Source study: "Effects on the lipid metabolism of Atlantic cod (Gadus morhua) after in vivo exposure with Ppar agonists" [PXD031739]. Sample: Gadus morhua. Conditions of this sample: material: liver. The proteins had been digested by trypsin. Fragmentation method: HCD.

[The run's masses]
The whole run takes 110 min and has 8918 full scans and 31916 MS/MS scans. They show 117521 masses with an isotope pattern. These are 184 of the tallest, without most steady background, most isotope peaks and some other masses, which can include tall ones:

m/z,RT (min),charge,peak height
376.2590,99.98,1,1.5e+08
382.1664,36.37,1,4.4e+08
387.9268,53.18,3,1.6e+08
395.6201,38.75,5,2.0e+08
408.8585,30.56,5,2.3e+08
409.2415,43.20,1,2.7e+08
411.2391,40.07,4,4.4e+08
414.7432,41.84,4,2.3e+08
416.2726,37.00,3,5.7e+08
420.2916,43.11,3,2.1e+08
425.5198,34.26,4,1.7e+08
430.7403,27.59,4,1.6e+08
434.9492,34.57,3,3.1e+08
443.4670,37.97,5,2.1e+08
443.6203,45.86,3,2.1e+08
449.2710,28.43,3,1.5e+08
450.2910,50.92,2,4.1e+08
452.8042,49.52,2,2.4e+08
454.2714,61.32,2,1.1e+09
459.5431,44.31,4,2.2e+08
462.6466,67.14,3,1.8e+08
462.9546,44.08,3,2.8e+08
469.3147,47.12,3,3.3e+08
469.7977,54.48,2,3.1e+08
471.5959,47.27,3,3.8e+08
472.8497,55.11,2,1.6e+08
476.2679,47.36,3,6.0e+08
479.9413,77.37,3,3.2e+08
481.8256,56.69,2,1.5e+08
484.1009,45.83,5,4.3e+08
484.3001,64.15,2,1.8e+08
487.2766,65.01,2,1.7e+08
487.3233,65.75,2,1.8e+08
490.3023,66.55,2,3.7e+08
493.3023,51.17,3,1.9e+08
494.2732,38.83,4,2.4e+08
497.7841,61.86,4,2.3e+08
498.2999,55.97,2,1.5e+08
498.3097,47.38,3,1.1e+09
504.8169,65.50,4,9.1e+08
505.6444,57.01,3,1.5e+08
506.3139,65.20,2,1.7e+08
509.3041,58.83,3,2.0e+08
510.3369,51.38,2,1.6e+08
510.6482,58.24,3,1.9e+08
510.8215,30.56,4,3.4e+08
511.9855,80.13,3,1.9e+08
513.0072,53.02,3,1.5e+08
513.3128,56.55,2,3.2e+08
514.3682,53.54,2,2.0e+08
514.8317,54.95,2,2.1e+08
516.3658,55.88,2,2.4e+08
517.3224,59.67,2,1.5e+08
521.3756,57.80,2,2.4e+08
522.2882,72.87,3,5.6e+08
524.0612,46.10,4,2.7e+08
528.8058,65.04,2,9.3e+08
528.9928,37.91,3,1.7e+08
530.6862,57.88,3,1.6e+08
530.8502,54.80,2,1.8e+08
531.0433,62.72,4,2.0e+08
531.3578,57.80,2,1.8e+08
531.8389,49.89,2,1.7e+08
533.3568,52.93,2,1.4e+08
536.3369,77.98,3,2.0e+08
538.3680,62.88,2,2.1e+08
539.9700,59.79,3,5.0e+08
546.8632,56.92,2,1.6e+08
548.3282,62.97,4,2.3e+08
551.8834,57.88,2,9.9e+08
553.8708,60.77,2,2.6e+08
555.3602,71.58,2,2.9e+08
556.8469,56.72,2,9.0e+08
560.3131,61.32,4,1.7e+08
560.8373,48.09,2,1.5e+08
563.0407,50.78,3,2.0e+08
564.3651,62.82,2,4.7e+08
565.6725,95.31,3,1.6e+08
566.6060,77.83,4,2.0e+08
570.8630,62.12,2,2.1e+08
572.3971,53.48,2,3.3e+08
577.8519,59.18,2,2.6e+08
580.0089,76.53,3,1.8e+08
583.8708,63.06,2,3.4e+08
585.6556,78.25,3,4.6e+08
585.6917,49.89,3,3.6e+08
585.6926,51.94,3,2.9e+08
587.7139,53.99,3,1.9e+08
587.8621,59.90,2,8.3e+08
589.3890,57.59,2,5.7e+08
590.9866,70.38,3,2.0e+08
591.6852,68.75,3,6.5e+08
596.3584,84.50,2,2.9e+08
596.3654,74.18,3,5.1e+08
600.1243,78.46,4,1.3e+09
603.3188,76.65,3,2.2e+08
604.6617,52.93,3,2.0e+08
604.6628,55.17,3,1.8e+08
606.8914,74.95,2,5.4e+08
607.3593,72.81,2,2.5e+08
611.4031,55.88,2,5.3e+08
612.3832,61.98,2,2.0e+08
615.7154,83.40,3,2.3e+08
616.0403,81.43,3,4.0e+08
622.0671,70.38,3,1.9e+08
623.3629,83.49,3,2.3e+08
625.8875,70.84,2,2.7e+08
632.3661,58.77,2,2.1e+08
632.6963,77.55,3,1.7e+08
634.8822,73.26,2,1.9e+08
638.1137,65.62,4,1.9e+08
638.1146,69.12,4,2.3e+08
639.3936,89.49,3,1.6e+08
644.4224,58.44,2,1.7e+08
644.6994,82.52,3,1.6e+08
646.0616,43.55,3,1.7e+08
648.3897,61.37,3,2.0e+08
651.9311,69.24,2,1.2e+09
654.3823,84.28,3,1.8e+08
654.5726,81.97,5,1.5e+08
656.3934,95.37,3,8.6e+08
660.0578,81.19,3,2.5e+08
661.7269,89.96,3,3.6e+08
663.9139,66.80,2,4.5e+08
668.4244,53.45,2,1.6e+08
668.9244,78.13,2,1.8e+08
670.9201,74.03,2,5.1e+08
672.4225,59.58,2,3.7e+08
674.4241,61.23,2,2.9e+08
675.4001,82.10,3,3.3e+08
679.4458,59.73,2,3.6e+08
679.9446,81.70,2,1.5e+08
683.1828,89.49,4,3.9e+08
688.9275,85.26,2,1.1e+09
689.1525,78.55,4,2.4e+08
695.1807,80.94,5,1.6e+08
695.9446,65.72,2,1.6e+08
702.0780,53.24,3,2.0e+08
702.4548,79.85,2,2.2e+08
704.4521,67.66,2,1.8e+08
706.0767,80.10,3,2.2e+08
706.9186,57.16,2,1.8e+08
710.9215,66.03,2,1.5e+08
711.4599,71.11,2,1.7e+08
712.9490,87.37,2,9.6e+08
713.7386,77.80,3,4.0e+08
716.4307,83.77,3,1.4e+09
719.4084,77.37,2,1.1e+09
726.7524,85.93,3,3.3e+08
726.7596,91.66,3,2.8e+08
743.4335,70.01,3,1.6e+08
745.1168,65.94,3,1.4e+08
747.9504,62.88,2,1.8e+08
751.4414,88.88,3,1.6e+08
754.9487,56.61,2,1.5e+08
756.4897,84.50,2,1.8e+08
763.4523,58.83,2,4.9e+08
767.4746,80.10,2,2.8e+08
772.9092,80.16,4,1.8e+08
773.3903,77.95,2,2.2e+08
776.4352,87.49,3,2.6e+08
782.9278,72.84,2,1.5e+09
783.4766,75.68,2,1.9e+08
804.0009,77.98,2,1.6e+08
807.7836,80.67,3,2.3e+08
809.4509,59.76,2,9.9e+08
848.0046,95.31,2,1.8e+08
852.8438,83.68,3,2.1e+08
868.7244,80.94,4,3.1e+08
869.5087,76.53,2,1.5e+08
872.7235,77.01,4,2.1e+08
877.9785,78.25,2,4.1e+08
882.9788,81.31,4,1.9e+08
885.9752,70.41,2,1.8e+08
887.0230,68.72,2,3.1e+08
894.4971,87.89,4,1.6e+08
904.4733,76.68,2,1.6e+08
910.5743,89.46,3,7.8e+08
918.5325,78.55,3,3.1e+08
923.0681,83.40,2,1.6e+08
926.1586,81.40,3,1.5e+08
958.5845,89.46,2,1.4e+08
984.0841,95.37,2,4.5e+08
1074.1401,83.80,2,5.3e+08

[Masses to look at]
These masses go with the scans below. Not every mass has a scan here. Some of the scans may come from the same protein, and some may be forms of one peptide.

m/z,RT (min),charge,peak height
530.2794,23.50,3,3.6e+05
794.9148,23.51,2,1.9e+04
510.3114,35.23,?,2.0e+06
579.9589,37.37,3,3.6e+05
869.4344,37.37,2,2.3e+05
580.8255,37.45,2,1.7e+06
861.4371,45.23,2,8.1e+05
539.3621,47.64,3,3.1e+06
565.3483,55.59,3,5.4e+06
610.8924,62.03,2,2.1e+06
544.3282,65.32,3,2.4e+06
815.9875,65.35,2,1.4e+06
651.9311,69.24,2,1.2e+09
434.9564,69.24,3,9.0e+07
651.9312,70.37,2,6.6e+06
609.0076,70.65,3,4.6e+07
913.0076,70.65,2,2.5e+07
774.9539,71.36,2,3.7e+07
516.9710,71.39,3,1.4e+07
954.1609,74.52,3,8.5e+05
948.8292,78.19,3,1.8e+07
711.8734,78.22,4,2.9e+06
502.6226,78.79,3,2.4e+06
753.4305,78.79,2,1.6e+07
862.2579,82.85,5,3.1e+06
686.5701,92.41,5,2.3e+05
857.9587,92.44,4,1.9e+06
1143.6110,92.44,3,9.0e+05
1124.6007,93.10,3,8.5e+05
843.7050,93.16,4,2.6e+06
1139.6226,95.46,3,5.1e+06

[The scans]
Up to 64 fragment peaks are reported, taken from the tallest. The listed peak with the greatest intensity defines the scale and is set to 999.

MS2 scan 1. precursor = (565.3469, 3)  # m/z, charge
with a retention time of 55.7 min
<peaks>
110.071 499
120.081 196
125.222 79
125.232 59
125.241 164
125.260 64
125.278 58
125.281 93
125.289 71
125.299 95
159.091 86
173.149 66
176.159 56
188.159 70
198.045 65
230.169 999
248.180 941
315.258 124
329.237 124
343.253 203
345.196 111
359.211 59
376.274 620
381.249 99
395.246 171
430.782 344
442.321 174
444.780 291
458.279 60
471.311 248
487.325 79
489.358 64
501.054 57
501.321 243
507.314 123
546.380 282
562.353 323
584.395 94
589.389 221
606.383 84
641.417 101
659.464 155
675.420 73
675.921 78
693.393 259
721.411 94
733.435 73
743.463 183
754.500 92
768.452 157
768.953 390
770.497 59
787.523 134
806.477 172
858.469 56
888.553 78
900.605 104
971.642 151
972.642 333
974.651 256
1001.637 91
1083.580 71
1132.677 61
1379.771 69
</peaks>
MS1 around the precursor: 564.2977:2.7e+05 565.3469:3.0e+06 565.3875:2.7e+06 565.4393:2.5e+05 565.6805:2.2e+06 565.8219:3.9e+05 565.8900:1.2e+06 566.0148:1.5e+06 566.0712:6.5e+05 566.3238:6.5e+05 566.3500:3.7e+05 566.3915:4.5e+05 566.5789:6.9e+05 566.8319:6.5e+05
Peaks accounted for:
230.17	intact tag
376.27	y1
562.35	y2
444.78	b4^2
693.39	y3
501.32	b5^2
806.48	y4
395.25	b3^2
345.20	b1
1001.64	b5
159.09	immonium W
675.92	y7^2+i
888.55	b4
675.42	y7^2
1132.68	b6
Matches: {"[TMT6plex]-DK[TMT6plex]SVIMWK[TMT6plex]": "99%"}
From: Small ribosomal subunit protein RACK1 (A0A8C5FI52)

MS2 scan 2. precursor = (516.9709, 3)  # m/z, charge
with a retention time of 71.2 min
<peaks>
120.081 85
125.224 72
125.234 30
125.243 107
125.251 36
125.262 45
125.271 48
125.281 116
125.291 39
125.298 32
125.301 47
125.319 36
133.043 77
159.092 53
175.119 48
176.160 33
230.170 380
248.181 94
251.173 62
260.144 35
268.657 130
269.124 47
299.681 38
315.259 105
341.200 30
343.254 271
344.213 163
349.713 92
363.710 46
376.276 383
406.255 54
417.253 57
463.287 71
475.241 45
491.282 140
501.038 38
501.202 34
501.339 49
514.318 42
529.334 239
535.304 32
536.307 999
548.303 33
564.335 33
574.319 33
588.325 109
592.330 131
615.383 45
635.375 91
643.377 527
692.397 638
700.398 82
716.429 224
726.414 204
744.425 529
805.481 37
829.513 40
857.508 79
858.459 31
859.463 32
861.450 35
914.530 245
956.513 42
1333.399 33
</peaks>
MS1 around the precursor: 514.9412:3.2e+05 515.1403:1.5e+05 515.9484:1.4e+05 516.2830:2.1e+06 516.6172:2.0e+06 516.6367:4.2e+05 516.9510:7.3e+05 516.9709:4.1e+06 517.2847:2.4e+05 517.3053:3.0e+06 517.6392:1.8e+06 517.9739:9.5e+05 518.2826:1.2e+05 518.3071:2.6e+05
Peaks accounted for:
536.31	y2
692.40	y4
744.43	b4
643.38	b3
376.28	y1
230.17	intact tag
343.25	b1
914.53	b6
529.33	b2
716.43	a4
726.41	b4-H2O
268.66	y2^2
315.26	a1
635.38	y3
857.51	b5
133.04	immonium C(cam)
159.09	immonium W
501.34	a2
615.38	a3
829.51	a5
805.48	y5
260.14	y2-NH3^2
Matches: {"[TMT6plex]-LWNTLGVC[Carbamidomethyl]K[TMT6plex]": "99%"}
From: Small ribosomal subunit protein RACK1 (A0A8C5FI52)

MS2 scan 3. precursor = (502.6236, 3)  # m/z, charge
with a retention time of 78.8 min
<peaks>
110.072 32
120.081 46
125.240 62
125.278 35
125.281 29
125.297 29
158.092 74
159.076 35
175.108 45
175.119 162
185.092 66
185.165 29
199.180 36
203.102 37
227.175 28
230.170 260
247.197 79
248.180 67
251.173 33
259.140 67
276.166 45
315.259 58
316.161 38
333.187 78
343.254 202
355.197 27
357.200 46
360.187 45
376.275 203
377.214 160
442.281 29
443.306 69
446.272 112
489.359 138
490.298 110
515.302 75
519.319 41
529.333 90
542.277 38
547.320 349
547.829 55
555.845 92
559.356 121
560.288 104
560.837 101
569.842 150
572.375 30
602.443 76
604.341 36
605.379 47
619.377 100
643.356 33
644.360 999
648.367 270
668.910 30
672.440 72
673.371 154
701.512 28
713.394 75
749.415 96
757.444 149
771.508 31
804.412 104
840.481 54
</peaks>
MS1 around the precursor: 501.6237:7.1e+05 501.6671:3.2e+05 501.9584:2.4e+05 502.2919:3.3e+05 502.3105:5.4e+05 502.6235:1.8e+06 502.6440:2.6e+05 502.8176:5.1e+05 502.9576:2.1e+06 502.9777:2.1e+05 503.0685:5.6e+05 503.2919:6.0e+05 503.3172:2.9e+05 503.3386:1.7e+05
Peaks accounted for:
644.36	b3
547.32	y5
648.37	y6
230.17	intact tag
343.25	b1
175.12	y1
377.21	y3
757.44	b4
490.30	y4
749.42	y7
529.33	b2
158.09	y1-NH3
259.14	y2-NH3
185.09	int. TT-H2O
315.26	a1
840.48	b5-H2O
175.11	int. TT-CO
360.19	y3-NH3
276.17	y2
203.10	int. TT
159.08	int. TG
Matches: {"[TMT6plex]-LWDLTTGLTTR": "99%"}
From: Small ribosomal subunit protein RACK1 (A0A8C5FI52)
Likely interfering peptide: [TMT6plex]-LRPSISPGTVVILLTGR (4+), giving y3 333.19, y4 446.27, y5 559.36, y6 672.44, y7 771.51

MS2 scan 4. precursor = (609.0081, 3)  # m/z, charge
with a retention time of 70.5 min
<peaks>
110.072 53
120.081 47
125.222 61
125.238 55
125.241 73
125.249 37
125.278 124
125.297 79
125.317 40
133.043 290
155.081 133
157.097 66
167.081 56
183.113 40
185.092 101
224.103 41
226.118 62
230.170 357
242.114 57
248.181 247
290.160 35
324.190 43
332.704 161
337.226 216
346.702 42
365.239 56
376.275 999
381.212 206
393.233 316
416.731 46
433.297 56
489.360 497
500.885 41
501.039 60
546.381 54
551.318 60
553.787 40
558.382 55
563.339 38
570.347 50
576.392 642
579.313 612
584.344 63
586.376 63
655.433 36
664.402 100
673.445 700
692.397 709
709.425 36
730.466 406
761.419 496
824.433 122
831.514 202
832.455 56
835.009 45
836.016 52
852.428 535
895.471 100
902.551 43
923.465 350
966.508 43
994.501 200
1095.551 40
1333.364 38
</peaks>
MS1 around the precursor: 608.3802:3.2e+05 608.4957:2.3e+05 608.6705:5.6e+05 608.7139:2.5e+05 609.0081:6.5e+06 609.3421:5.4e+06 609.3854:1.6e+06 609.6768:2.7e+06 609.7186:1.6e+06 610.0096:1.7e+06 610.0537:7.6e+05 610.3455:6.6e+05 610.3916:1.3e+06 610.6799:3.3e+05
Peaks accounted for:
376.28	y1
692.40	b3
673.45	y4
576.39	y3
579.31	b2
852.43	b4
489.36	y2
730.47	y5
230.17	intact tag
923.47	b5
393.23	b1
133.04	immonium C(cam)
337.23	y4^2
831.51	y6
994.50	b6
155.08	int. GP
824.43	a4
185.09	int. PS
895.47	a5
664.40	a3
157.10	int. PS-CO
551.32	a2
242.11	int. GPS
365.24	a1
167.08	int. PS-H2O
558.38	y3-H2O
902.55	y7
966.51	a6
224.10	int. GPS-H2O
1095.55	b7
655.43	y4-H2O
Matches: {"[TMT6plex]-YWLC[Carbamidomethyl]AATGPSIK[TMT6plex]": "99%"}
From: Small ribosomal subunit protein RACK1 (A0A8C5FI52)

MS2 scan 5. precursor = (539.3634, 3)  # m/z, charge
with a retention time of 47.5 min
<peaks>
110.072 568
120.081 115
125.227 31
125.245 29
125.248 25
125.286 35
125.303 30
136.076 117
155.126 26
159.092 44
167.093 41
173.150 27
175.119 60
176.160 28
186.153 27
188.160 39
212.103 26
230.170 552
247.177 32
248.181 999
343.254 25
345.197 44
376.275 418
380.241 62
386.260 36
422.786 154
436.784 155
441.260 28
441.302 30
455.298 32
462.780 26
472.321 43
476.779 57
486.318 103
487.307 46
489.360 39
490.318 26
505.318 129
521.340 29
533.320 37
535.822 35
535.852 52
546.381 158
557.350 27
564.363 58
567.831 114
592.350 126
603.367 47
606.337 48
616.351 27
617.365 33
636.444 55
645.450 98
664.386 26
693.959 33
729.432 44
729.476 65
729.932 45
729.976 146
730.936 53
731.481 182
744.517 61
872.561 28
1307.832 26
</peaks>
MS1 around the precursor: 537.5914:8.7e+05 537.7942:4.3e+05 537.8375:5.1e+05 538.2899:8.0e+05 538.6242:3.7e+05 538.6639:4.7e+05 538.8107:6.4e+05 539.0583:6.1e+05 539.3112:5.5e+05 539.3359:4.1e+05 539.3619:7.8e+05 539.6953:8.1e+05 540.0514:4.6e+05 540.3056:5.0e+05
Peaks accounted for:
230.17	intact tag
376.28	y1
731.48	a3
546.38	y3
436.78	b4^2
486.32	b5^2
645.45	y4
380.24	b3^2
744.52	y5
564.36	b7^2
636.44	y8^2
535.85	b6^2
345.20	b1
489.36	y2
872.56	b4
Matches: {"[TMT6plex]-DK[TMT6plex]GIVVGIK[TMT6plex]": "99%"}
From: Fructose-bisphosphate aldolase (aldob, A0A8C5BGC0)

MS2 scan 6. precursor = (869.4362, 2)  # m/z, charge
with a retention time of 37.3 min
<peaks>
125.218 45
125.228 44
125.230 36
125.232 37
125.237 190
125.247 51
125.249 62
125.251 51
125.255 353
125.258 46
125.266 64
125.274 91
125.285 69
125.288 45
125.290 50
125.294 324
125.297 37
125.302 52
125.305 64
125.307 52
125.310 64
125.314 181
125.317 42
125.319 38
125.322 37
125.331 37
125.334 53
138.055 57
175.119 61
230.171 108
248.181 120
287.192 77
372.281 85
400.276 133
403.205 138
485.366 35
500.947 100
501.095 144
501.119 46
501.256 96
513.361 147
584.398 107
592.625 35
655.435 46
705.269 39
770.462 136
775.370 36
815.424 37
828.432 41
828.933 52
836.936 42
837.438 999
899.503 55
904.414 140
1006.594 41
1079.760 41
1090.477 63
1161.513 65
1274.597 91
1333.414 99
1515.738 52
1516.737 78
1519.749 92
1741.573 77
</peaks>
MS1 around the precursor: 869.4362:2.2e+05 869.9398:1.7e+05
Peaks accounted for:
837.44	precursor-CH4SO^2
513.36	b3
904.41	y9-CH4SO
770.46	b6
400.28	b2
230.17	intact tag
584.40	b4
1274.60	y13-CH4SO
372.28	a2
287.19	b1
1161.51	y12-CH4SO
1090.48	y11-CH4SO
175.12	y1
899.50	b7
655.44	b5
775.37	y8-CH4SO
485.37	a3
Matches: {"[TMT6plex]-GILAADESTGTM[Oxidation]GNR": "90%"}
From: Fructose-bisphosphate aldolase (aldob, A0A8C5BGC0)

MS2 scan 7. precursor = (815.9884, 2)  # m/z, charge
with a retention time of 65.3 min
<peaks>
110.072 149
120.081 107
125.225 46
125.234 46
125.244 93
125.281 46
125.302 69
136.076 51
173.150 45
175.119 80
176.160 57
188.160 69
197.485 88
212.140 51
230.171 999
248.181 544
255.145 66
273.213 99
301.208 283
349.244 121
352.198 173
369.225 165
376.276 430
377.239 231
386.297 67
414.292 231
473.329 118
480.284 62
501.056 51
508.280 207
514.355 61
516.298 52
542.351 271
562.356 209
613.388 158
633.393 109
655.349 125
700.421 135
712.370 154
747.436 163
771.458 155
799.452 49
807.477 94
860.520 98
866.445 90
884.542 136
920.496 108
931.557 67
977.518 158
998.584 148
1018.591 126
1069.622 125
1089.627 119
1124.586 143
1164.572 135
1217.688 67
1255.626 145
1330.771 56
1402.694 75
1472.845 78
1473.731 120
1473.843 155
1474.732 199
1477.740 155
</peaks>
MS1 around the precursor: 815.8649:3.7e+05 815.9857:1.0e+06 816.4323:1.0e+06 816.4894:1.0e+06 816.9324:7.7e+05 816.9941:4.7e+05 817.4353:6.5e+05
Peaks accounted for:
230.17	intact tag
376.28	y1
301.21	b1
542.35	b3
414.29	b2
562.36	y2
747.44	y4
613.39	b4
771.46	b6
998.58	b8
884.54	b7
700.42	b5
1018.59	y7
1069.62	b9
1089.63	y8
633.39	y3
273.21	a1
860.52	y5
807.48	precursor-NH3^2
386.30	a2
1217.69	y9
931.56	y6
514.36	a3
1330.77	y10
Matches: {"[TMT6plex]-ALQASALNAWK[TMT6plex]": "99%"}
From: a variant or close relative of Fructose-bisphosphate aldolase (aldob, A0A8C5BGC0)
Likely interfering peptide: [TMT6plex]-FMFGPGPSNVPPR (2+), giving y1 175.12, y3 369.23, b2 508.28, b3 655.35, b4 712.37, b6 866.45, y9 920.50, y10 977.52, y11 1124.59, b9 1164.57, y12 1255.63

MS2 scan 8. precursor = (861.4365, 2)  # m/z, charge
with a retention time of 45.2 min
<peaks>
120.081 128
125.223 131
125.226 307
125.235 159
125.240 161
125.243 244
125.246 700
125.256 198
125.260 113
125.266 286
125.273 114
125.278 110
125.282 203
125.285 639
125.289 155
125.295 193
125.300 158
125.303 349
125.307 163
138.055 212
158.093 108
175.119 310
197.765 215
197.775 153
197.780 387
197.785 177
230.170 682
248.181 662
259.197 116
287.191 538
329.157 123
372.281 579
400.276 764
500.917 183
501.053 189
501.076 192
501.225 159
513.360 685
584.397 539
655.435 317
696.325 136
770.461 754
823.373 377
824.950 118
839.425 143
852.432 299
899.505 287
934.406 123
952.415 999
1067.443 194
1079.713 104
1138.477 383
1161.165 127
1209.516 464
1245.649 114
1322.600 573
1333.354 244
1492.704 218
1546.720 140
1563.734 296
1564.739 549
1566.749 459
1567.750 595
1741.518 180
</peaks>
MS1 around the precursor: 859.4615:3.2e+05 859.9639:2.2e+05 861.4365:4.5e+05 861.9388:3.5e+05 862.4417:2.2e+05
Compared with scan 6, this peptide measures about 16.00 Da lighter. Shared peaks include that scan's b1, b2, b3, b4, b5, b6, b7 and y1.
Peaks accounted for:
952.42	y9
400.28	b2
770.46	b6
513.36	b3
230.17	intact tag
372.28	a2
1322.60	y13
584.40	b4
287.19	b1
1209.52	y12
1138.48	y11
823.37	y8
655.44	b5
175.12	y1
852.43	precursor-H2O^2
899.51	b7
1067.44	y10
329.16	y3-NH3
934.41	y9-H2O
259.20	a1
1245.65	b11
158.09	y1-NH3
Matches: {"[TMT6plex]-GILAADESTGTMGNR": "99%"}
From: Fructose-bisphosphate aldolase (aldob, A0A8C5BGC0)

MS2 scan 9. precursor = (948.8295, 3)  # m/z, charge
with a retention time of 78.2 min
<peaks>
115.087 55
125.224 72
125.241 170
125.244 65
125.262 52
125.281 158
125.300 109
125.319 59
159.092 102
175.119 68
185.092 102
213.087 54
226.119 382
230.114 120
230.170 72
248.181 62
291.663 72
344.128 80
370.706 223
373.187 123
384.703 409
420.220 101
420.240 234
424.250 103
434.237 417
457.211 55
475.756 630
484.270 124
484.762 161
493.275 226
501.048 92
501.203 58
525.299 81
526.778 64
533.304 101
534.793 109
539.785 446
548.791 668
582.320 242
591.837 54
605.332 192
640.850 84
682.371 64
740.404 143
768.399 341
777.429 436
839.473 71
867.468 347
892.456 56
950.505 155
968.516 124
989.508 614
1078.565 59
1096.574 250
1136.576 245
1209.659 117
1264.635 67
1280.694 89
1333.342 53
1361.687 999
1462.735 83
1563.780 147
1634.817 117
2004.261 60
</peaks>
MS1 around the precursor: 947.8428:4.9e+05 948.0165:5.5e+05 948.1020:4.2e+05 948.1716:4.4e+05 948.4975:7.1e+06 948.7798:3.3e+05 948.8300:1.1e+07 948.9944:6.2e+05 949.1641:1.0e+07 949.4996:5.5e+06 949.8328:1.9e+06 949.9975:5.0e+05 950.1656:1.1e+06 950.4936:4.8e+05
Peaks accounted for:
1361.69	y12
548.79	b8^2
475.76	b7-H2O^2
989.51	y9
539.79	b8-H2O^2
777.43	y7
434.24	b6^2
384.70	b5^2
226.12	int. PQ
867.47	b6
768.40	b5
1096.57	b8
1136.58	y10
582.32	b4
605.33	b9^2
484.76	b7^2
950.51	b7-H2O
1563.78	y14
740.40	a5
968.52	b7
373.19	int. PQF
230.11	int. TQ
1209.66	b9
1634.82	y15
424.25	b2
159.09	immonium W
185.09	int. PD-CO
420.22	y4
533.30	y5
1280.69	b10
640.85	b10^2
1462.74	y13
525.30	b3
344.13	int. PDM
291.66	b4^2
230.17	intact tag
839.47	a6
175.12	y1
1264.64	y11
682.37	b11-H2O^2
1078.57	b8-H2O
892.46	y8
457.21	int. PDMI
213.09	int. PD
Matches: {"[TMT6plex]-GHTGWVTQIATTPQFPDMILSASR as its M+1 isotope": "99%"}
From: Small ribosomal subunit protein RACK1 (A0A8C5FI52)

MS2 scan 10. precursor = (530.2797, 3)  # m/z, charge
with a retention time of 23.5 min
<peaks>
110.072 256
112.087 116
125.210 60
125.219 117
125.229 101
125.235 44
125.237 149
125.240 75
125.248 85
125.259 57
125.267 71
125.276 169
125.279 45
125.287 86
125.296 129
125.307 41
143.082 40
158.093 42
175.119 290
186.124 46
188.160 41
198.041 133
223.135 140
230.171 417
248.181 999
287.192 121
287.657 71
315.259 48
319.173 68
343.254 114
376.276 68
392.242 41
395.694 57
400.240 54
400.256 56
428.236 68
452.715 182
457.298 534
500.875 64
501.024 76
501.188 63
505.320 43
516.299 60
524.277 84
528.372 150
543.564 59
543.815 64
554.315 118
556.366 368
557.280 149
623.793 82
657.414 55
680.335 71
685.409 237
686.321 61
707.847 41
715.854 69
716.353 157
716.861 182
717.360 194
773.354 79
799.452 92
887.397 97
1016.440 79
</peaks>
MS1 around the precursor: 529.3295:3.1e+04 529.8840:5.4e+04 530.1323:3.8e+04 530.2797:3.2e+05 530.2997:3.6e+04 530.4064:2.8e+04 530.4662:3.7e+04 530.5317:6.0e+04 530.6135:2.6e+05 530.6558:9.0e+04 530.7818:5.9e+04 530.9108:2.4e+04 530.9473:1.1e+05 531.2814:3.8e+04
Peaks accounted for:
457.30	b2
230.17	intact tag
556.37	b3
175.12	y1
685.41	b4
452.72	y7^2
528.37	a3
557.28	y4-NH3
223.14	y3^2
112.09	immonium R-NH3
343.25	b1
887.40	y7-NH3
799.45	b5
524.28	precursor-H2O^3
623.79	y10^2
1016.44	y8-NH3
773.35	y6-NH3
287.66	y4^2
428.24	y3-NH3
686.32	y5-NH3
395.69	y6^2
657.41	a4
315.26	a1
158.09	y1-NH3
Matches: {"[TMT6plex]-INVENSEENRR": "99%"}
From: Fructose-bisphosphate aldolase (aldob, A0A8C5BGC0)

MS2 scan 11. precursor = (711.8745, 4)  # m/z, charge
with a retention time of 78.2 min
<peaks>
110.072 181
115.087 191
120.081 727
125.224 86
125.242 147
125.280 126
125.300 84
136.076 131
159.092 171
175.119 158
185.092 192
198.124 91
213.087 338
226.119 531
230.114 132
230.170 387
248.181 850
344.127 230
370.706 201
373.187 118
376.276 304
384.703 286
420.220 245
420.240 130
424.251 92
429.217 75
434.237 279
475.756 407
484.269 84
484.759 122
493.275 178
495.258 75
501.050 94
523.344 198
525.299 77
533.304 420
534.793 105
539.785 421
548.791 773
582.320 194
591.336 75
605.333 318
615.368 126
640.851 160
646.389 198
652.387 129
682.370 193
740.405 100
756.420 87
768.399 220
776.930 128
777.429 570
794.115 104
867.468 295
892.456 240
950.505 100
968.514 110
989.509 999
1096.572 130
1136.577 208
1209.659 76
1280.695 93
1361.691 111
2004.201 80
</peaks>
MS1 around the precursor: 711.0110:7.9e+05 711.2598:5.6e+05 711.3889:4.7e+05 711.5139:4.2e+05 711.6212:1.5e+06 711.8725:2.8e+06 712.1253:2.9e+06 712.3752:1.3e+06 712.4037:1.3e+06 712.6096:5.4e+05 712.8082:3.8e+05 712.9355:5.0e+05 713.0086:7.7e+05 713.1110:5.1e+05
Peaks accounted for:
989.51	y9
548.79	b8^2
120.08	immonium F
777.43	y7
226.12	int. PQ
539.79	b8-H2O^2
533.30	y5
475.76	b7-H2O^2
230.17	intact tag
213.09	int. PD
605.33	b9^2
867.47	b6
384.70	b5^2
434.24	b6^2
420.22	y4
892.46	y8
344.13	int. PDM
768.40	b5
1136.58	y10
646.39	y6
582.32	b4
682.37	b11-H2O^2
185.09	int. PD-CO
110.07	immonium H
159.09	immonium W
640.85	b10^2
175.12	y1
230.11	int. TQ
1096.57	b8
484.76	b7^2
373.19	int. PQF
1361.69	y12
968.51	b7
950.51	b7-H2O
740.41	a5
1280.70	b10
424.25	b2
198.12	int. PQ-CO
525.30	b3
1209.66	b9
495.26	y9^2
Matches: {"[TMT6plex]-GHTGWVTQIATTPQFPDMILSASR as its M+1 isotope": "99%"}
From: Small ribosomal subunit protein RACK1 (A0A8C5FI52)

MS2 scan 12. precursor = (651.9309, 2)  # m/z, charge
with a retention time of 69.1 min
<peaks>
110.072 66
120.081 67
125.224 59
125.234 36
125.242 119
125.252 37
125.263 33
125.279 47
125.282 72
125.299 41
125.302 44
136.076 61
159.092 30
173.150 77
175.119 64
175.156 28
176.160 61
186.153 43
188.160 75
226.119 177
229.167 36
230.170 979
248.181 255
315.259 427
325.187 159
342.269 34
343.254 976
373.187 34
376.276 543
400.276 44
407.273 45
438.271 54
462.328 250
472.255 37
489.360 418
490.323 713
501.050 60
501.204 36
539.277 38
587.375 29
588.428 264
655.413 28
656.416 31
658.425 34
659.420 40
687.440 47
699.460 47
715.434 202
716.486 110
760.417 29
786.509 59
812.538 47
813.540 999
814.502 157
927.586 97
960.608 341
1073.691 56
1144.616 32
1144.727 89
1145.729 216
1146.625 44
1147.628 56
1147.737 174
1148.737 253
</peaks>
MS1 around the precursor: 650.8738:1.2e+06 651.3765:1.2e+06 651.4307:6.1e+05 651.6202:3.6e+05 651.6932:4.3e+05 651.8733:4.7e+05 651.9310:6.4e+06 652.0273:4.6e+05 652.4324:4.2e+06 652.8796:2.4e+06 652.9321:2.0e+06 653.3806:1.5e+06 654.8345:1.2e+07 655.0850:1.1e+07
Peaks accounted for:
813.54	y5
230.17	intact tag
343.25	b1
490.32	b2
376.28	y1
315.26	a1
489.36	y2
960.61	y6
588.43	y3
462.33	a2
715.43	b4
226.12	int. PQ
325.19	int. PQV
814.50	b5
716.49	y4
927.59	b6
120.08	immonium F
786.51	a5
438.27	int. PQVI
687.44	a4
699.46	y4-NH3
407.27	y5^2
472.26	int. FPQV
373.19	int. FPQ
587.38	b3
Matches: {"[TMT6plex]-LFPQVIK[TMT6plex]": "99%"}
From: Fructose-bisphosphate aldolase (aldob, A0A8C5BGC0)

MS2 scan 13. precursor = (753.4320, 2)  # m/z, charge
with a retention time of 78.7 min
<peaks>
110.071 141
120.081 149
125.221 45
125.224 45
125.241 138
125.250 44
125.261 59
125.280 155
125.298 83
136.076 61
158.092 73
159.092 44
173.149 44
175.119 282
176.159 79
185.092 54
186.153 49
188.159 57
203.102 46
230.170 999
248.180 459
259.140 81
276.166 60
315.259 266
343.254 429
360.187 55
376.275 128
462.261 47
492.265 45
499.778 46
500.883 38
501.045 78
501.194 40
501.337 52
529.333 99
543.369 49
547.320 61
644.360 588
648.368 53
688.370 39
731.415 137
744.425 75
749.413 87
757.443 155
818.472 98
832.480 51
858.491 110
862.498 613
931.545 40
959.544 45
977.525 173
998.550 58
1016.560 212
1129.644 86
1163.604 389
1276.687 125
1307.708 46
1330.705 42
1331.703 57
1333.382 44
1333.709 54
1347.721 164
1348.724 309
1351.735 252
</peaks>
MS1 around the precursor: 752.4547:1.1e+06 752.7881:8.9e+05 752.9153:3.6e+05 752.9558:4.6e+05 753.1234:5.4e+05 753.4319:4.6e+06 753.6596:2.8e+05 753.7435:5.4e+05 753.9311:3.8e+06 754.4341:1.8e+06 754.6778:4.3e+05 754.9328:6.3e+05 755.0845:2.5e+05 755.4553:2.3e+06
The same neutral mass as scan 3, in a different charge state and at about the same time. Shared peaks include scan 3's b2, b3, b4, y1, y2, y5, y6 and y7.
Peaks accounted for:
230.17	intact tag
862.50	y8
644.36	b3
343.25	b1
1163.60	y10
175.12	y1
315.26	a1
1016.56	b7
977.53	y9
757.44	b4
858.49	b5
529.33	b2
749.41	y7
1129.64	b8
259.14	y2-NH3
744.43	precursor-H2O^2
158.09	y1-NH3
547.32	y5
276.17	y2
998.55	b7-H2O
360.19	y3-NH3
185.09	int. TT-H2O
648.37	y6
501.34	a2
203.10	int. TT
959.54	b6
159.09	immonium W
931.55	a6
Matches: {"[TMT6plex]-LWDLTTGLTTR": "99%"}
From: Small ribosomal subunit protein RACK1 (A0A8C5FI52)

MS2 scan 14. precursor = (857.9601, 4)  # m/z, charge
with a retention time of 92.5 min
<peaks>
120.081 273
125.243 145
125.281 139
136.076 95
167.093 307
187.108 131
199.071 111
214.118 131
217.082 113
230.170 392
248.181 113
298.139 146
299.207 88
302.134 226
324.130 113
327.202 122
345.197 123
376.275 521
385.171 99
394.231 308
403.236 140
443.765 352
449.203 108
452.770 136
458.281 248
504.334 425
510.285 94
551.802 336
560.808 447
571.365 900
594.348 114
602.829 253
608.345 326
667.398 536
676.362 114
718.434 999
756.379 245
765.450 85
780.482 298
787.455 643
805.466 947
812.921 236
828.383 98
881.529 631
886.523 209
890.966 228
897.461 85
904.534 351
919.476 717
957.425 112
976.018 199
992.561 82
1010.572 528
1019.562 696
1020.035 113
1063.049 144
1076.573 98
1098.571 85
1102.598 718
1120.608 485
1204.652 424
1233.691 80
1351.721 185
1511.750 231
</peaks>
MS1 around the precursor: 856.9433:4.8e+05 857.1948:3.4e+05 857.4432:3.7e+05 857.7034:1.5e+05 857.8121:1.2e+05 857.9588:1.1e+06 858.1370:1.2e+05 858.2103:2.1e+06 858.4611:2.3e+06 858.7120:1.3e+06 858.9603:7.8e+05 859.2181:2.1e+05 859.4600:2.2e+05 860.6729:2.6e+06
Peaks accounted for:
718.43	b4
805.47	b5
571.37	b3
1102.60	b8-H2O
919.48	y13^2
1019.56	b7
787.46	b5-H2O
881.53	y5
667.40	y3
1010.57	y6
376.28	y1
1120.61	b8
504.33	y2
1204.65	y7
230.17	intact tag
904.53	b6
780.48	y4
120.08	immonium F
602.83	y7^2
458.28	b2
756.38	y9^2
812.92	y10^2
1511.75	y9
890.97	y12^2
302.13	int. SVD
886.52	b6-H2O
976.02	y14^2
1351.72	y8
1063.05	y16^2
214.12	int. GGV
187.11	int. SV
345.20	b1
327.20	int. IGGV
676.36	y8^2
324.13	int. H[Carbamidomethyl]E
217.08	int. DT
199.07	int. DT-H2O
449.20	int. FSVD
136.08	immonium Y
1098.57	y17^2
992.56	y6-H2O
1233.69	b9
Matches: {"[TMT6plex]-DLLFSVDTLASSIGGVIC[Carbamidomethyl]FH[Carbamidomethyl]ETLYQK[TMT6plex]": "90%"}
From: Fructose-bisphosphate aldolase (aldob, A0A8C5BGC0)

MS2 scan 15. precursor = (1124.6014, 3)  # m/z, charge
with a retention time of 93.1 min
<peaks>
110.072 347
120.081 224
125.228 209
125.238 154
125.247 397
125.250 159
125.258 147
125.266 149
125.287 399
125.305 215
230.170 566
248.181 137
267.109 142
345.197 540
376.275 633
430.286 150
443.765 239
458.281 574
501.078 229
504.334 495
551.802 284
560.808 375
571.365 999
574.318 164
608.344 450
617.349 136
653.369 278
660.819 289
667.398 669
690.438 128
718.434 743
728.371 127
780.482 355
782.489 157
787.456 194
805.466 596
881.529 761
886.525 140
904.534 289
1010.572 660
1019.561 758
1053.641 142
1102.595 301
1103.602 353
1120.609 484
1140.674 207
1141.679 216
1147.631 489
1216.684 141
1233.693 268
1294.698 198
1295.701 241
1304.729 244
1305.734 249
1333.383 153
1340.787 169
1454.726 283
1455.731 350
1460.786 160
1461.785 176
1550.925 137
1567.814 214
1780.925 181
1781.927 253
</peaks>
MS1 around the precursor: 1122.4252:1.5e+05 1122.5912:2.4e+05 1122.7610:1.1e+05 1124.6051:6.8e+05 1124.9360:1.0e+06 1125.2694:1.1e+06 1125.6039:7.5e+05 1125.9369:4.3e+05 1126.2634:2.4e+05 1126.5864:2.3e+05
Against scan 14, the neutral mass is about 57.03 Da lighter. The peaks in common include scan 14's b8, b9, y1, y2, y3, y4, y5 and y6. Moved by the same mass, divided by the ion's charge: that scan's y7 to 1147.63, y7^2 to 574.32, y8 to 1294.70, y9 to 1454.73.
Peaks accounted for:
571.37	b3
881.53	y5
1019.56	b7
718.43	b4
667.40	y3
1010.57	y6
376.28	y1
805.47	b5
458.28	b2
230.17	intact tag
345.20	b1
504.33	y2
1147.63	y7
1120.61	b8
780.48	y4
1103.60	b8-H2O+i
1455.73	y9+i
110.07	immonium H
1102.60	b8-H2O
904.53	b6
1454.73	y9
1233.69	b9
1781.93	y13+i
1305.73	b10+i
1304.73	b10
1295.70	y8+i
120.08	immonium F
1567.81	y10
1294.70	y8
787.46	b5-H2O
1780.93	y13
1461.79	b12-H2O+i
574.32	y7^2
1460.79	b12-H2O
430.29	a2
267.11	int. HE
886.53	b6-H2O
690.44	a4
Matches: {"[TMT6plex]-DLLFSVDTLASSIGGVIC[Carbamidomethyl]FHETLYQK[TMT6plex]": "99%"}
From: Fructose-bisphosphate aldolase (aldob, A0A8C5BGC0)

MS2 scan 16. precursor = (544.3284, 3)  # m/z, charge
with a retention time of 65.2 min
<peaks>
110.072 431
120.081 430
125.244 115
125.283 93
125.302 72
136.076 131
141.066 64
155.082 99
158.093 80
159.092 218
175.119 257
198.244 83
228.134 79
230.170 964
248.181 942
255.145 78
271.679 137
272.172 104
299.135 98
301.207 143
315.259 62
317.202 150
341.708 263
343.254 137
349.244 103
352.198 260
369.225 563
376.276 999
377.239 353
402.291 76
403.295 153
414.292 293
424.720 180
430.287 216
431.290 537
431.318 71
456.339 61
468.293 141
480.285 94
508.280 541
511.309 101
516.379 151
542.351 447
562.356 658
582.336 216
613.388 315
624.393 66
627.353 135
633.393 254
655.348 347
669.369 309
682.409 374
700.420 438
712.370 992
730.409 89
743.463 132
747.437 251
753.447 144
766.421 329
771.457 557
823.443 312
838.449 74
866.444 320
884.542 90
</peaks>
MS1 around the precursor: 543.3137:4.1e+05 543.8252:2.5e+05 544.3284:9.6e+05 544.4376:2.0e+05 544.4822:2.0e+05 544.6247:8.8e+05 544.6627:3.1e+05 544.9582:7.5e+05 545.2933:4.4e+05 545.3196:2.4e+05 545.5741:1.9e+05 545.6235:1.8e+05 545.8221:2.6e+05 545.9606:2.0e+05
Same neutral mass as scan 7, in a different charge state and at about the same time. Shared peaks include scan 7's b4, b5, b6, b7, y1, y2, y3 and y4.
Peaks accounted for:
376.28	y1
230.17	intact tag
562.36	y2
771.46	b6
542.35	b3
700.42	b5
682.41	b5-H2O
613.39	b4
414.29	b2
633.39	y3
747.44	y4
159.09	immonium W
317.20	y3^2
753.45	b6-H2O
301.21	b1
743.46	a6
884.54	b7
730.41	y4-NH3
Matches: {"[TMT6plex]-ALQASALNAWK[TMT6plex]": "99%"}
From: a variant or close relative of Fructose-bisphosphate aldolase (aldob, A0A8C5BGC0)
Likely interfering peptide: [TMT6plex]-FMFGPGPSNVPPR (3+), giving y1 175.12, y2 272.17, y3 369.23, y4 468.29, b2 508.28, y5 582.34, b3 655.35, y6 669.37, b4 712.37, y7 766.42, y8 823.44, b6 866.44

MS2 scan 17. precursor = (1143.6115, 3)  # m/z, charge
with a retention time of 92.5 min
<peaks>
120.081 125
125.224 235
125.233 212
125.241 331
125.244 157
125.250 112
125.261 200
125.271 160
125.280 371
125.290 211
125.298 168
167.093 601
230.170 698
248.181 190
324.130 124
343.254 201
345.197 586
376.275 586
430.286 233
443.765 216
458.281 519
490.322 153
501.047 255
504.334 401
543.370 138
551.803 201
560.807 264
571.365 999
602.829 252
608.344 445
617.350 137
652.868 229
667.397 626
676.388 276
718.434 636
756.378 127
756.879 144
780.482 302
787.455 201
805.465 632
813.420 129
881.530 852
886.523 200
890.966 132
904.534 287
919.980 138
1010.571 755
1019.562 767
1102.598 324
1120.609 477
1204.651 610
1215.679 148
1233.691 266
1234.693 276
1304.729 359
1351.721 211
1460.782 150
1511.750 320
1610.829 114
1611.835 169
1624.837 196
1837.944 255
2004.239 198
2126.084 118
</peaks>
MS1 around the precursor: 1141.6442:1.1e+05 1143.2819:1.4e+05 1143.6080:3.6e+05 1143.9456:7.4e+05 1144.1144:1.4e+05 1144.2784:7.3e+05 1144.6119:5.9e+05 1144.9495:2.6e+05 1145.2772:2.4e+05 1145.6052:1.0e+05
The same neutral mass as scan 14, in a different charge state and at about the same time. Recurring here: that scan's y5, y6, y7, y7^2, y8, y9, y9^2 and y12^2.
Peaks accounted for:
571.37	b3
881.53	y5
1019.56	b7
1010.57	y6
230.17	intact tag
718.43	b4
805.47	b5
667.40	y3
1204.65	y7
345.20	b1
376.28	y1
458.28	b2
1120.61	b8
504.33	y2
1304.73	b10
1102.60	b8-H2O
1511.75	y9
780.48	y4
904.53	b6
1234.69	b9+i
1233.69	b9
1837.94	y13
602.83	y7^2
430.29	a2
1351.72	y8
787.46	b5-H2O
886.52	b6-H2O
1624.84	y10
1460.78	b12-H2O
1215.68	b9-H2O
756.88	y9^2+i
543.37	a3
890.97	y12^2
756.38	y9^2
120.08	immonium F
324.13	int. H[Carbamidomethyl]E
Matches: {"[TMT6plex]-DLLFSVDTLASSIGGVIC[Carbamidomethyl]FH[Carbamidomethyl]ETLYQK[TMT6plex]": "90%"}
From: Fructose-bisphosphate aldolase (aldob, A0A8C5BGC0)

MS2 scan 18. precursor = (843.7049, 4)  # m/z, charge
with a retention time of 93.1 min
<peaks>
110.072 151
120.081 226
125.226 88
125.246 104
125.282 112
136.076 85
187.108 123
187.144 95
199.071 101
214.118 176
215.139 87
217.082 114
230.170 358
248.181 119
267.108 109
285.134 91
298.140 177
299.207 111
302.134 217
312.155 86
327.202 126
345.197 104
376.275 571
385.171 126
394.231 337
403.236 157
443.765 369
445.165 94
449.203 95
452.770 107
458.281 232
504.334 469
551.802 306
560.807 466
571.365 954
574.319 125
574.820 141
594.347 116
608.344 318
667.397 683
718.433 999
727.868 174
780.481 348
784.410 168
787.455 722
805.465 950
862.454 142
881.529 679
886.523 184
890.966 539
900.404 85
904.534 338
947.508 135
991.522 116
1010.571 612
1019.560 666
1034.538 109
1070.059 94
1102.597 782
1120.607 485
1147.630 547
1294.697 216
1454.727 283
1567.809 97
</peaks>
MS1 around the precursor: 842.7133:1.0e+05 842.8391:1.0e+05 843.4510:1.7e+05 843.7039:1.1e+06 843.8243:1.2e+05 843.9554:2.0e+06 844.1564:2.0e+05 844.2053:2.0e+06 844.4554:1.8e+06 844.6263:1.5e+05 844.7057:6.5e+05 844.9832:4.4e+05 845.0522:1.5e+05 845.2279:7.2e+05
The same neutral mass as scan 15, in a different charge state and at about the same time. Recurring here: that scan's y4, y5, y6, y7, y7^2, y8, y9 and y10.
Peaks accounted for:
718.43	b4
571.37	b3
805.47	b5
1102.60	b8-H2O
787.46	b5-H2O
667.40	y3
881.53	y5
1019.56	b7
1010.57	y6
376.28	y1
1147.63	y7
890.97	y13^2
1120.61	b8
504.33	y2
230.17	intact tag
780.48	y4
904.53	b6
1454.73	y9
458.28	b2
120.08	immonium F
302.13	int. SVD
1294.70	y8
886.52	b6-H2O
214.12	int. GGV
727.87	y9^2
784.41	y10^2
110.07	immonium H
862.45	y12^2
574.82	y7^2+i
947.51	y14^2
327.20	int. IGGV
574.32	y7^2
187.11	int. SV
217.08	int. DT
267.11	int. HE
1034.54	y16^2
345.20	b1
199.07	int. DT-H2O
1567.81	y10
449.20	int. FSVD
187.14	int. TL-CO
445.17	int. C[Carbamidomethyl]FH
1070.06	y17^2
285.13	int. FH
215.14	int. TL
136.08	immonium Y
Matches: {"[TMT6plex]-DLLFSVDTLASSIGGVIC[Carbamidomethyl]FHETLYQK[TMT6plex]": "99%"}
From: Fructose-bisphosphate aldolase (aldob, A0A8C5BGC0)

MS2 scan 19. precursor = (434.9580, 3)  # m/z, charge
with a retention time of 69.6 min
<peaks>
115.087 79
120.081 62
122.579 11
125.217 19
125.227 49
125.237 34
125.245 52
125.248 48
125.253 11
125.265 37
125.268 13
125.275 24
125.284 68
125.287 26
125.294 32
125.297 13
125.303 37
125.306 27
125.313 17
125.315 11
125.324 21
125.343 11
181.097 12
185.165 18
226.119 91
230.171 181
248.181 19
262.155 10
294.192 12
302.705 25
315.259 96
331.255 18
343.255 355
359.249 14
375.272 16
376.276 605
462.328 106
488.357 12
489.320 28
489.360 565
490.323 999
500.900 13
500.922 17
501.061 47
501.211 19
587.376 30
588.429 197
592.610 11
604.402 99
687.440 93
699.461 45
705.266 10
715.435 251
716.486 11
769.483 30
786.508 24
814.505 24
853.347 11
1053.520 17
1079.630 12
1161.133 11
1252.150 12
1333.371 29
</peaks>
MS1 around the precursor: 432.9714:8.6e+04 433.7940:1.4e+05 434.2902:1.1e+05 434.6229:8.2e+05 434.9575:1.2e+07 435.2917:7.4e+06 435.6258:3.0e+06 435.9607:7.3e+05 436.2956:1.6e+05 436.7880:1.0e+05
The same neutral mass as scan 12, in a different charge state. Recurring here: that scan's b2, b3, b4, b5, y1, y2, y3 and y4.
Peaks accounted for:
490.32	b2
376.28	y1
489.36	y2
343.26	b1
715.44	b4
588.43	y3
230.17	intact tag
462.33	a2
315.26	a1
687.44	a4
226.12	int. PQ
120.08	immonium F
699.46	y4-NH3
587.38	b3
814.51	b5
786.51	a5
359.25	y1-NH3
716.49	y4
Matches: {"[TMT6plex]-LFPQVIK[TMT6plex]": "99%"}
From: Fructose-bisphosphate aldolase (aldob, A0A8C5BGC0)

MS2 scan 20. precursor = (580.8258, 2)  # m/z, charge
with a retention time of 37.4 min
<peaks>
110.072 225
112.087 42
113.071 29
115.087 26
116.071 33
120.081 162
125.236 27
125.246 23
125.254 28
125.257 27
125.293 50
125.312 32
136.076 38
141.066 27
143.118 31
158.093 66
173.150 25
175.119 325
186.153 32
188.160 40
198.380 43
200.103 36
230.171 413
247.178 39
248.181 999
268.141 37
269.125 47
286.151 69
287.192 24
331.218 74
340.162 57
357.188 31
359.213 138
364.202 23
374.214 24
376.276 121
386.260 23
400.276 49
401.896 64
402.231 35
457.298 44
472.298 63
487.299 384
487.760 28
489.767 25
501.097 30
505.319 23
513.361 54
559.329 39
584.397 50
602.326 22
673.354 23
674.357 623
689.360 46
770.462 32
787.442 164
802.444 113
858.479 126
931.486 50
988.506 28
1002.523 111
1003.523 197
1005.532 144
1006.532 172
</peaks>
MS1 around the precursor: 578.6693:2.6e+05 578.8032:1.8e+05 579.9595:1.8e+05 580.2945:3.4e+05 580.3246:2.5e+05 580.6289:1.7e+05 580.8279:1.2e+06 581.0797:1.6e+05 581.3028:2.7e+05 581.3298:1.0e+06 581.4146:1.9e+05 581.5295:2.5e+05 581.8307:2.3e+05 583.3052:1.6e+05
Peaks accounted for:
674.36	b4
230.17	intact tag
487.30	y4
175.12	y1
787.44	b5
359.21	b1
858.48	b6
802.44	y7
331.22	a1
286.15	y2-NH3
158.09	y1-NH3
472.30	b2
689.36	y6
112.09	immonium R-NH3
559.33	b3
357.19	y3-NH3
374.21	y3
602.33	y5
Matches: {"[TMT6plex]-ELSDIAQR": "99%"}
From: Fructose-bisphosphate aldolase (aldob, A0A8C5BGC0)

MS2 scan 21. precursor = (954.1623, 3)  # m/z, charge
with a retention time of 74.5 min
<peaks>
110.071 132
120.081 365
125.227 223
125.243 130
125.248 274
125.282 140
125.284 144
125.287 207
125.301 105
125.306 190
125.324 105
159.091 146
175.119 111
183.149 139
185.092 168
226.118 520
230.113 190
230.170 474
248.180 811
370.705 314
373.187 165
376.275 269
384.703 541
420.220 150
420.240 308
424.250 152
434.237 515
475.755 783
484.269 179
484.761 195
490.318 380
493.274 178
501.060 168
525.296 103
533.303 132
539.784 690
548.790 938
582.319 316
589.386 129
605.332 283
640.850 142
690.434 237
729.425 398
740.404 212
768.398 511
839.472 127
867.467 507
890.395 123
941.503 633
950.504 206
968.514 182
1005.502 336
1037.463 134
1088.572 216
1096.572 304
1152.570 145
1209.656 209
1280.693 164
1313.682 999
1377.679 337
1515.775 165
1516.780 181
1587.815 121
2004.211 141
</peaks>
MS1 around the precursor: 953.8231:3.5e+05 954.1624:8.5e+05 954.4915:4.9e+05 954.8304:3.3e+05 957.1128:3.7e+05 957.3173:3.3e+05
Peaks accounted for:
1313.68	y12-CH4SO
548.79	b8^2
475.76	b7-H2O^2
539.78	b8-H2O^2
941.50	y9-CH4SO
384.70	b5^2
226.12	int. PQ
434.24	b6^2
768.40	b5
867.47	b6
230.17	intact tag
729.43	y7-CH4SO
120.08	immonium F
1377.68	y12
1005.50	y9
582.32	b4
1096.57	b8
605.33	b9^2
1088.57	y10-CH4SO
740.40	a5
1209.66	b9
950.50	b7-H2O
484.76	b7^2
230.11	int. TQ
968.51	b7
1516.78	y14-CH4SO+i
1515.78	y14-CH4SO
373.19	int. PQF
1280.69	b10
424.25	b2
420.22	y4
159.09	immonium W
1152.57	y10
640.85	b10^2
110.07	immonium H
533.30	y5
839.47	a6
175.12	y1
525.30	b3
Matches: {"[TMT6plex]-GHTGWVTQIATTPQFPDM[Oxidation]ILSASR as its M+1 isotope": "98%"}
From: Small ribosomal subunit protein RACK1 (A0A8C5FI52)

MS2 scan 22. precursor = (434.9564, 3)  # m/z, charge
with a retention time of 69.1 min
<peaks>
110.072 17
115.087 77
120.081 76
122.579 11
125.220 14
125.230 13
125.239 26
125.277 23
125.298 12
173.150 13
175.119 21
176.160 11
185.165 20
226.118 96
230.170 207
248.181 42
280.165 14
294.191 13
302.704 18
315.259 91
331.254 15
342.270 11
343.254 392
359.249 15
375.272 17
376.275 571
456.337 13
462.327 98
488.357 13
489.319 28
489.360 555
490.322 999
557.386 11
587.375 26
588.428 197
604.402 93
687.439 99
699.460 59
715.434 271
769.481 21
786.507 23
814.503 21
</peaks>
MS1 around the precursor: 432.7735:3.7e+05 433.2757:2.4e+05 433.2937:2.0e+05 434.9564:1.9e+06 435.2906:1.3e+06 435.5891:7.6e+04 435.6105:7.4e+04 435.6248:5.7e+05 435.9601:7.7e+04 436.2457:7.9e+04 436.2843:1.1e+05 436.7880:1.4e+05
The same neutral mass as scan 12, at another charge and at about the same time. Shared peaks include that scan's b1, b2, b3, b4, b5, y1, y2 and y3.
Peaks accounted for:
490.32	b2
376.28	y1
489.36	y2
343.25	b1
715.43	b4
230.17	intact tag
588.43	y3
687.44	a4
462.33	a2
226.12	int. PQ
315.26	a1
120.08	immonium F
699.46	y4-NH3
587.38	b3
786.51	a5
814.50	b5
359.25	y1-NH3
Matches: {"[TMT6plex]-LFPQVIK[TMT6plex]": "99%"}
From: Fructose-bisphosphate aldolase (aldob, A0A8C5BGC0)

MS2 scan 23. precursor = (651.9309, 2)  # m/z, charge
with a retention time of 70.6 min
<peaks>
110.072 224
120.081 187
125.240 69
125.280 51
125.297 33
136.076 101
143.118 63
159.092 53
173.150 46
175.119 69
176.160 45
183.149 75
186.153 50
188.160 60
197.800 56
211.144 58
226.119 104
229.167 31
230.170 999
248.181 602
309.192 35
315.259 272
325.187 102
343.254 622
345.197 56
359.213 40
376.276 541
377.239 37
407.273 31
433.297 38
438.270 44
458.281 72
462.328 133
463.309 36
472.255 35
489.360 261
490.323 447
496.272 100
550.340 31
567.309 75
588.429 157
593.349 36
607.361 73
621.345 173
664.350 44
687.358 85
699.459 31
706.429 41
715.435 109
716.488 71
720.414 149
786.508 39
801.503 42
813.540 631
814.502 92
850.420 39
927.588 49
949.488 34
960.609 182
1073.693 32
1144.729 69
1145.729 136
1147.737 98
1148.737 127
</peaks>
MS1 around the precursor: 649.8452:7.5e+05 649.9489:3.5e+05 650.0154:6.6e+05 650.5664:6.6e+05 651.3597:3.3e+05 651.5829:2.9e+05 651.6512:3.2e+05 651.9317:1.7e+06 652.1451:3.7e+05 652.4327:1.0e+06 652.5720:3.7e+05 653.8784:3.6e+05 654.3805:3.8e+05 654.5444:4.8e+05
The same precursor as scan 12, but 2 min later. Recurring here: scan 12's b6, y1, y2, y3, y4, y5, y5^2 and y6.
Peaks accounted for:
230.17	intact tag
813.54	y5
343.25	b1
376.28	y1
490.32	b2
315.26	a1
489.36	y2
120.08	immonium F
960.61	y6
588.43	y3
462.33	a2
715.44	b4
226.12	int. PQ
325.19	int. PQV
814.50	b5
716.49	y4
927.59	b6
438.27	int. PQVI
786.51	a5
472.26	int. FPQV
407.27	y5^2
699.46	y4-NH3
Matches: {"[TMT6plex]-LFPQVIK[TMT6plex]": "99%"}
From: Fructose-bisphosphate aldolase (aldob, A0A8C5BGC0)

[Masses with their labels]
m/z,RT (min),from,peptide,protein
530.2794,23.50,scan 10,[TMT6plex]-INVENSEENRR,aldob
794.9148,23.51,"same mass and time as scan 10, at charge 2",[TMT6plex]-INVENSEENRR,aldob
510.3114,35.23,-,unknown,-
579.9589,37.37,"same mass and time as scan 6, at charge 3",[TMT6plex]-GILAADESTGTM[Oxidation]GNR,aldob
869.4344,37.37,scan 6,[TMT6plex]-GILAADESTGTM[Oxidation]GNR,aldob
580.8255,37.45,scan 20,[TMT6plex]-ELSDIAQR,aldob
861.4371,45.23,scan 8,[TMT6plex]-GILAADESTGTMGNR,aldob
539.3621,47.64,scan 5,[TMT6plex]-DK[TMT6plex]GIVVGIK[TMT6plex],aldob
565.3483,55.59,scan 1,[TMT6plex]-DK[TMT6plex]SVIMWK[TMT6plex],Small ribosomal subunit protein RACK1 (A0A8C5FI52)
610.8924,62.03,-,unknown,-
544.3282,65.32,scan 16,[TMT6plex]-ALQASALNAWK[TMT6plex],a variant or close relative of aldob
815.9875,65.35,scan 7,[TMT6plex]-ALQASALNAWK[TMT6plex],a variant or close relative of aldob
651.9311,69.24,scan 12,[TMT6plex]-LFPQVIK[TMT6plex],aldob
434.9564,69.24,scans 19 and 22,[TMT6plex]-LFPQVIK[TMT6plex],aldob
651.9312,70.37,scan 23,[TMT6plex]-LFPQVIK[TMT6plex],aldob
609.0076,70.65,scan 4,[TMT6plex]-YWLC[Carbamidomethyl]AATGPSIK[TMT6plex],Small ribosomal subunit protein RACK1 (A0A8C5FI52)
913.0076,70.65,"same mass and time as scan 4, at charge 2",[TMT6plex]-YWLC[Carbamidomethyl]AATGPSIK[TMT6plex],Small ribosomal subunit protein RACK1 (A0A8C5FI52)
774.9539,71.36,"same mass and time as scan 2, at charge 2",[TMT6plex]-LWNTLGVC[Carbamidomethyl]K[TMT6plex],Small ribosomal subunit protein RACK1 (A0A8C5FI52)
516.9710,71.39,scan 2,[TMT6plex]-LWNTLGVC[Carbamidomethyl]K[TMT6plex],Small ribosomal subunit protein RACK1 (A0A8C5FI52)
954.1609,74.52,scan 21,[TMT6plex]-GHTGWVTQIATTPQFPDM[Oxidation]ILSASR as its M+1 isotope,Small ribosomal subunit protein RACK1 (A0A8C5FI52)
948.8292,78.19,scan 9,[TMT6plex]-GHTGWVTQIATTPQFPDMILSASR as its M+1 isotope,Small ribosomal subunit protein RACK1 (A0A8C5FI52)
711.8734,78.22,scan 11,[TMT6plex]-GHTGWVTQIATTPQFPDMILSASR as its M+1 isotope,Small ribosomal subunit protein RACK1 (A0A8C5FI52)
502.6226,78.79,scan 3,[TMT6plex]-LWDLTTGLTTR,Small ribosomal subunit protein RACK1 (A0A8C5FI52)
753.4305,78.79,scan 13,[TMT6plex]-LWDLTTGLTTR,Small ribosomal subunit protein RACK1 (A0A8C5FI52)
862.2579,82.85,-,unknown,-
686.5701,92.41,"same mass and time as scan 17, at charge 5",[TMT6plex]-DLLFSVDTLASSIGGVIC[Carbamidomethyl]FH[Carbamidomethyl]ETLYQK[TMT6plex],aldob
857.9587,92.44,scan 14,[TMT6plex]-DLLFSVDTLASSIGGVIC[Carbamidomethyl]FH[Carbamidomethyl]ETLYQK[TMT6plex],aldob
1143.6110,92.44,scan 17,[TMT6plex]-DLLFSVDTLASSIGGVIC[Carbamidomethyl]FH[Carbamidomethyl]ETLYQK[TMT6plex],aldob
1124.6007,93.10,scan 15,[TMT6plex]-DLLFSVDTLASSIGGVIC[Carbamidomethyl]FHETLYQK[TMT6plex],aldob
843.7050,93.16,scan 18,[TMT6plex]-DLLFSVDTLASSIGGVIC[Carbamidomethyl]FHETLYQK[TMT6plex],aldob
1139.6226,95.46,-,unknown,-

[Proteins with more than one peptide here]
- Scans 1, 2, 3, 4, 9, 11, 13 and 21: 5 peptides of Small ribosomal subunit protein RACK1 (A0A8C5FI52). These scans cover residues 13-44, 89-99, 131-139 and 246-257 of its 318 residues.
- Scans 5, 6, 7, 8, 10, 12, 14, 15, 16, 17, 18, 19, 20, 22 and 23: 7 peptides of Fructose-bisphosphate aldolase (aldob, A0A8C5BGC0) or of its close relatives.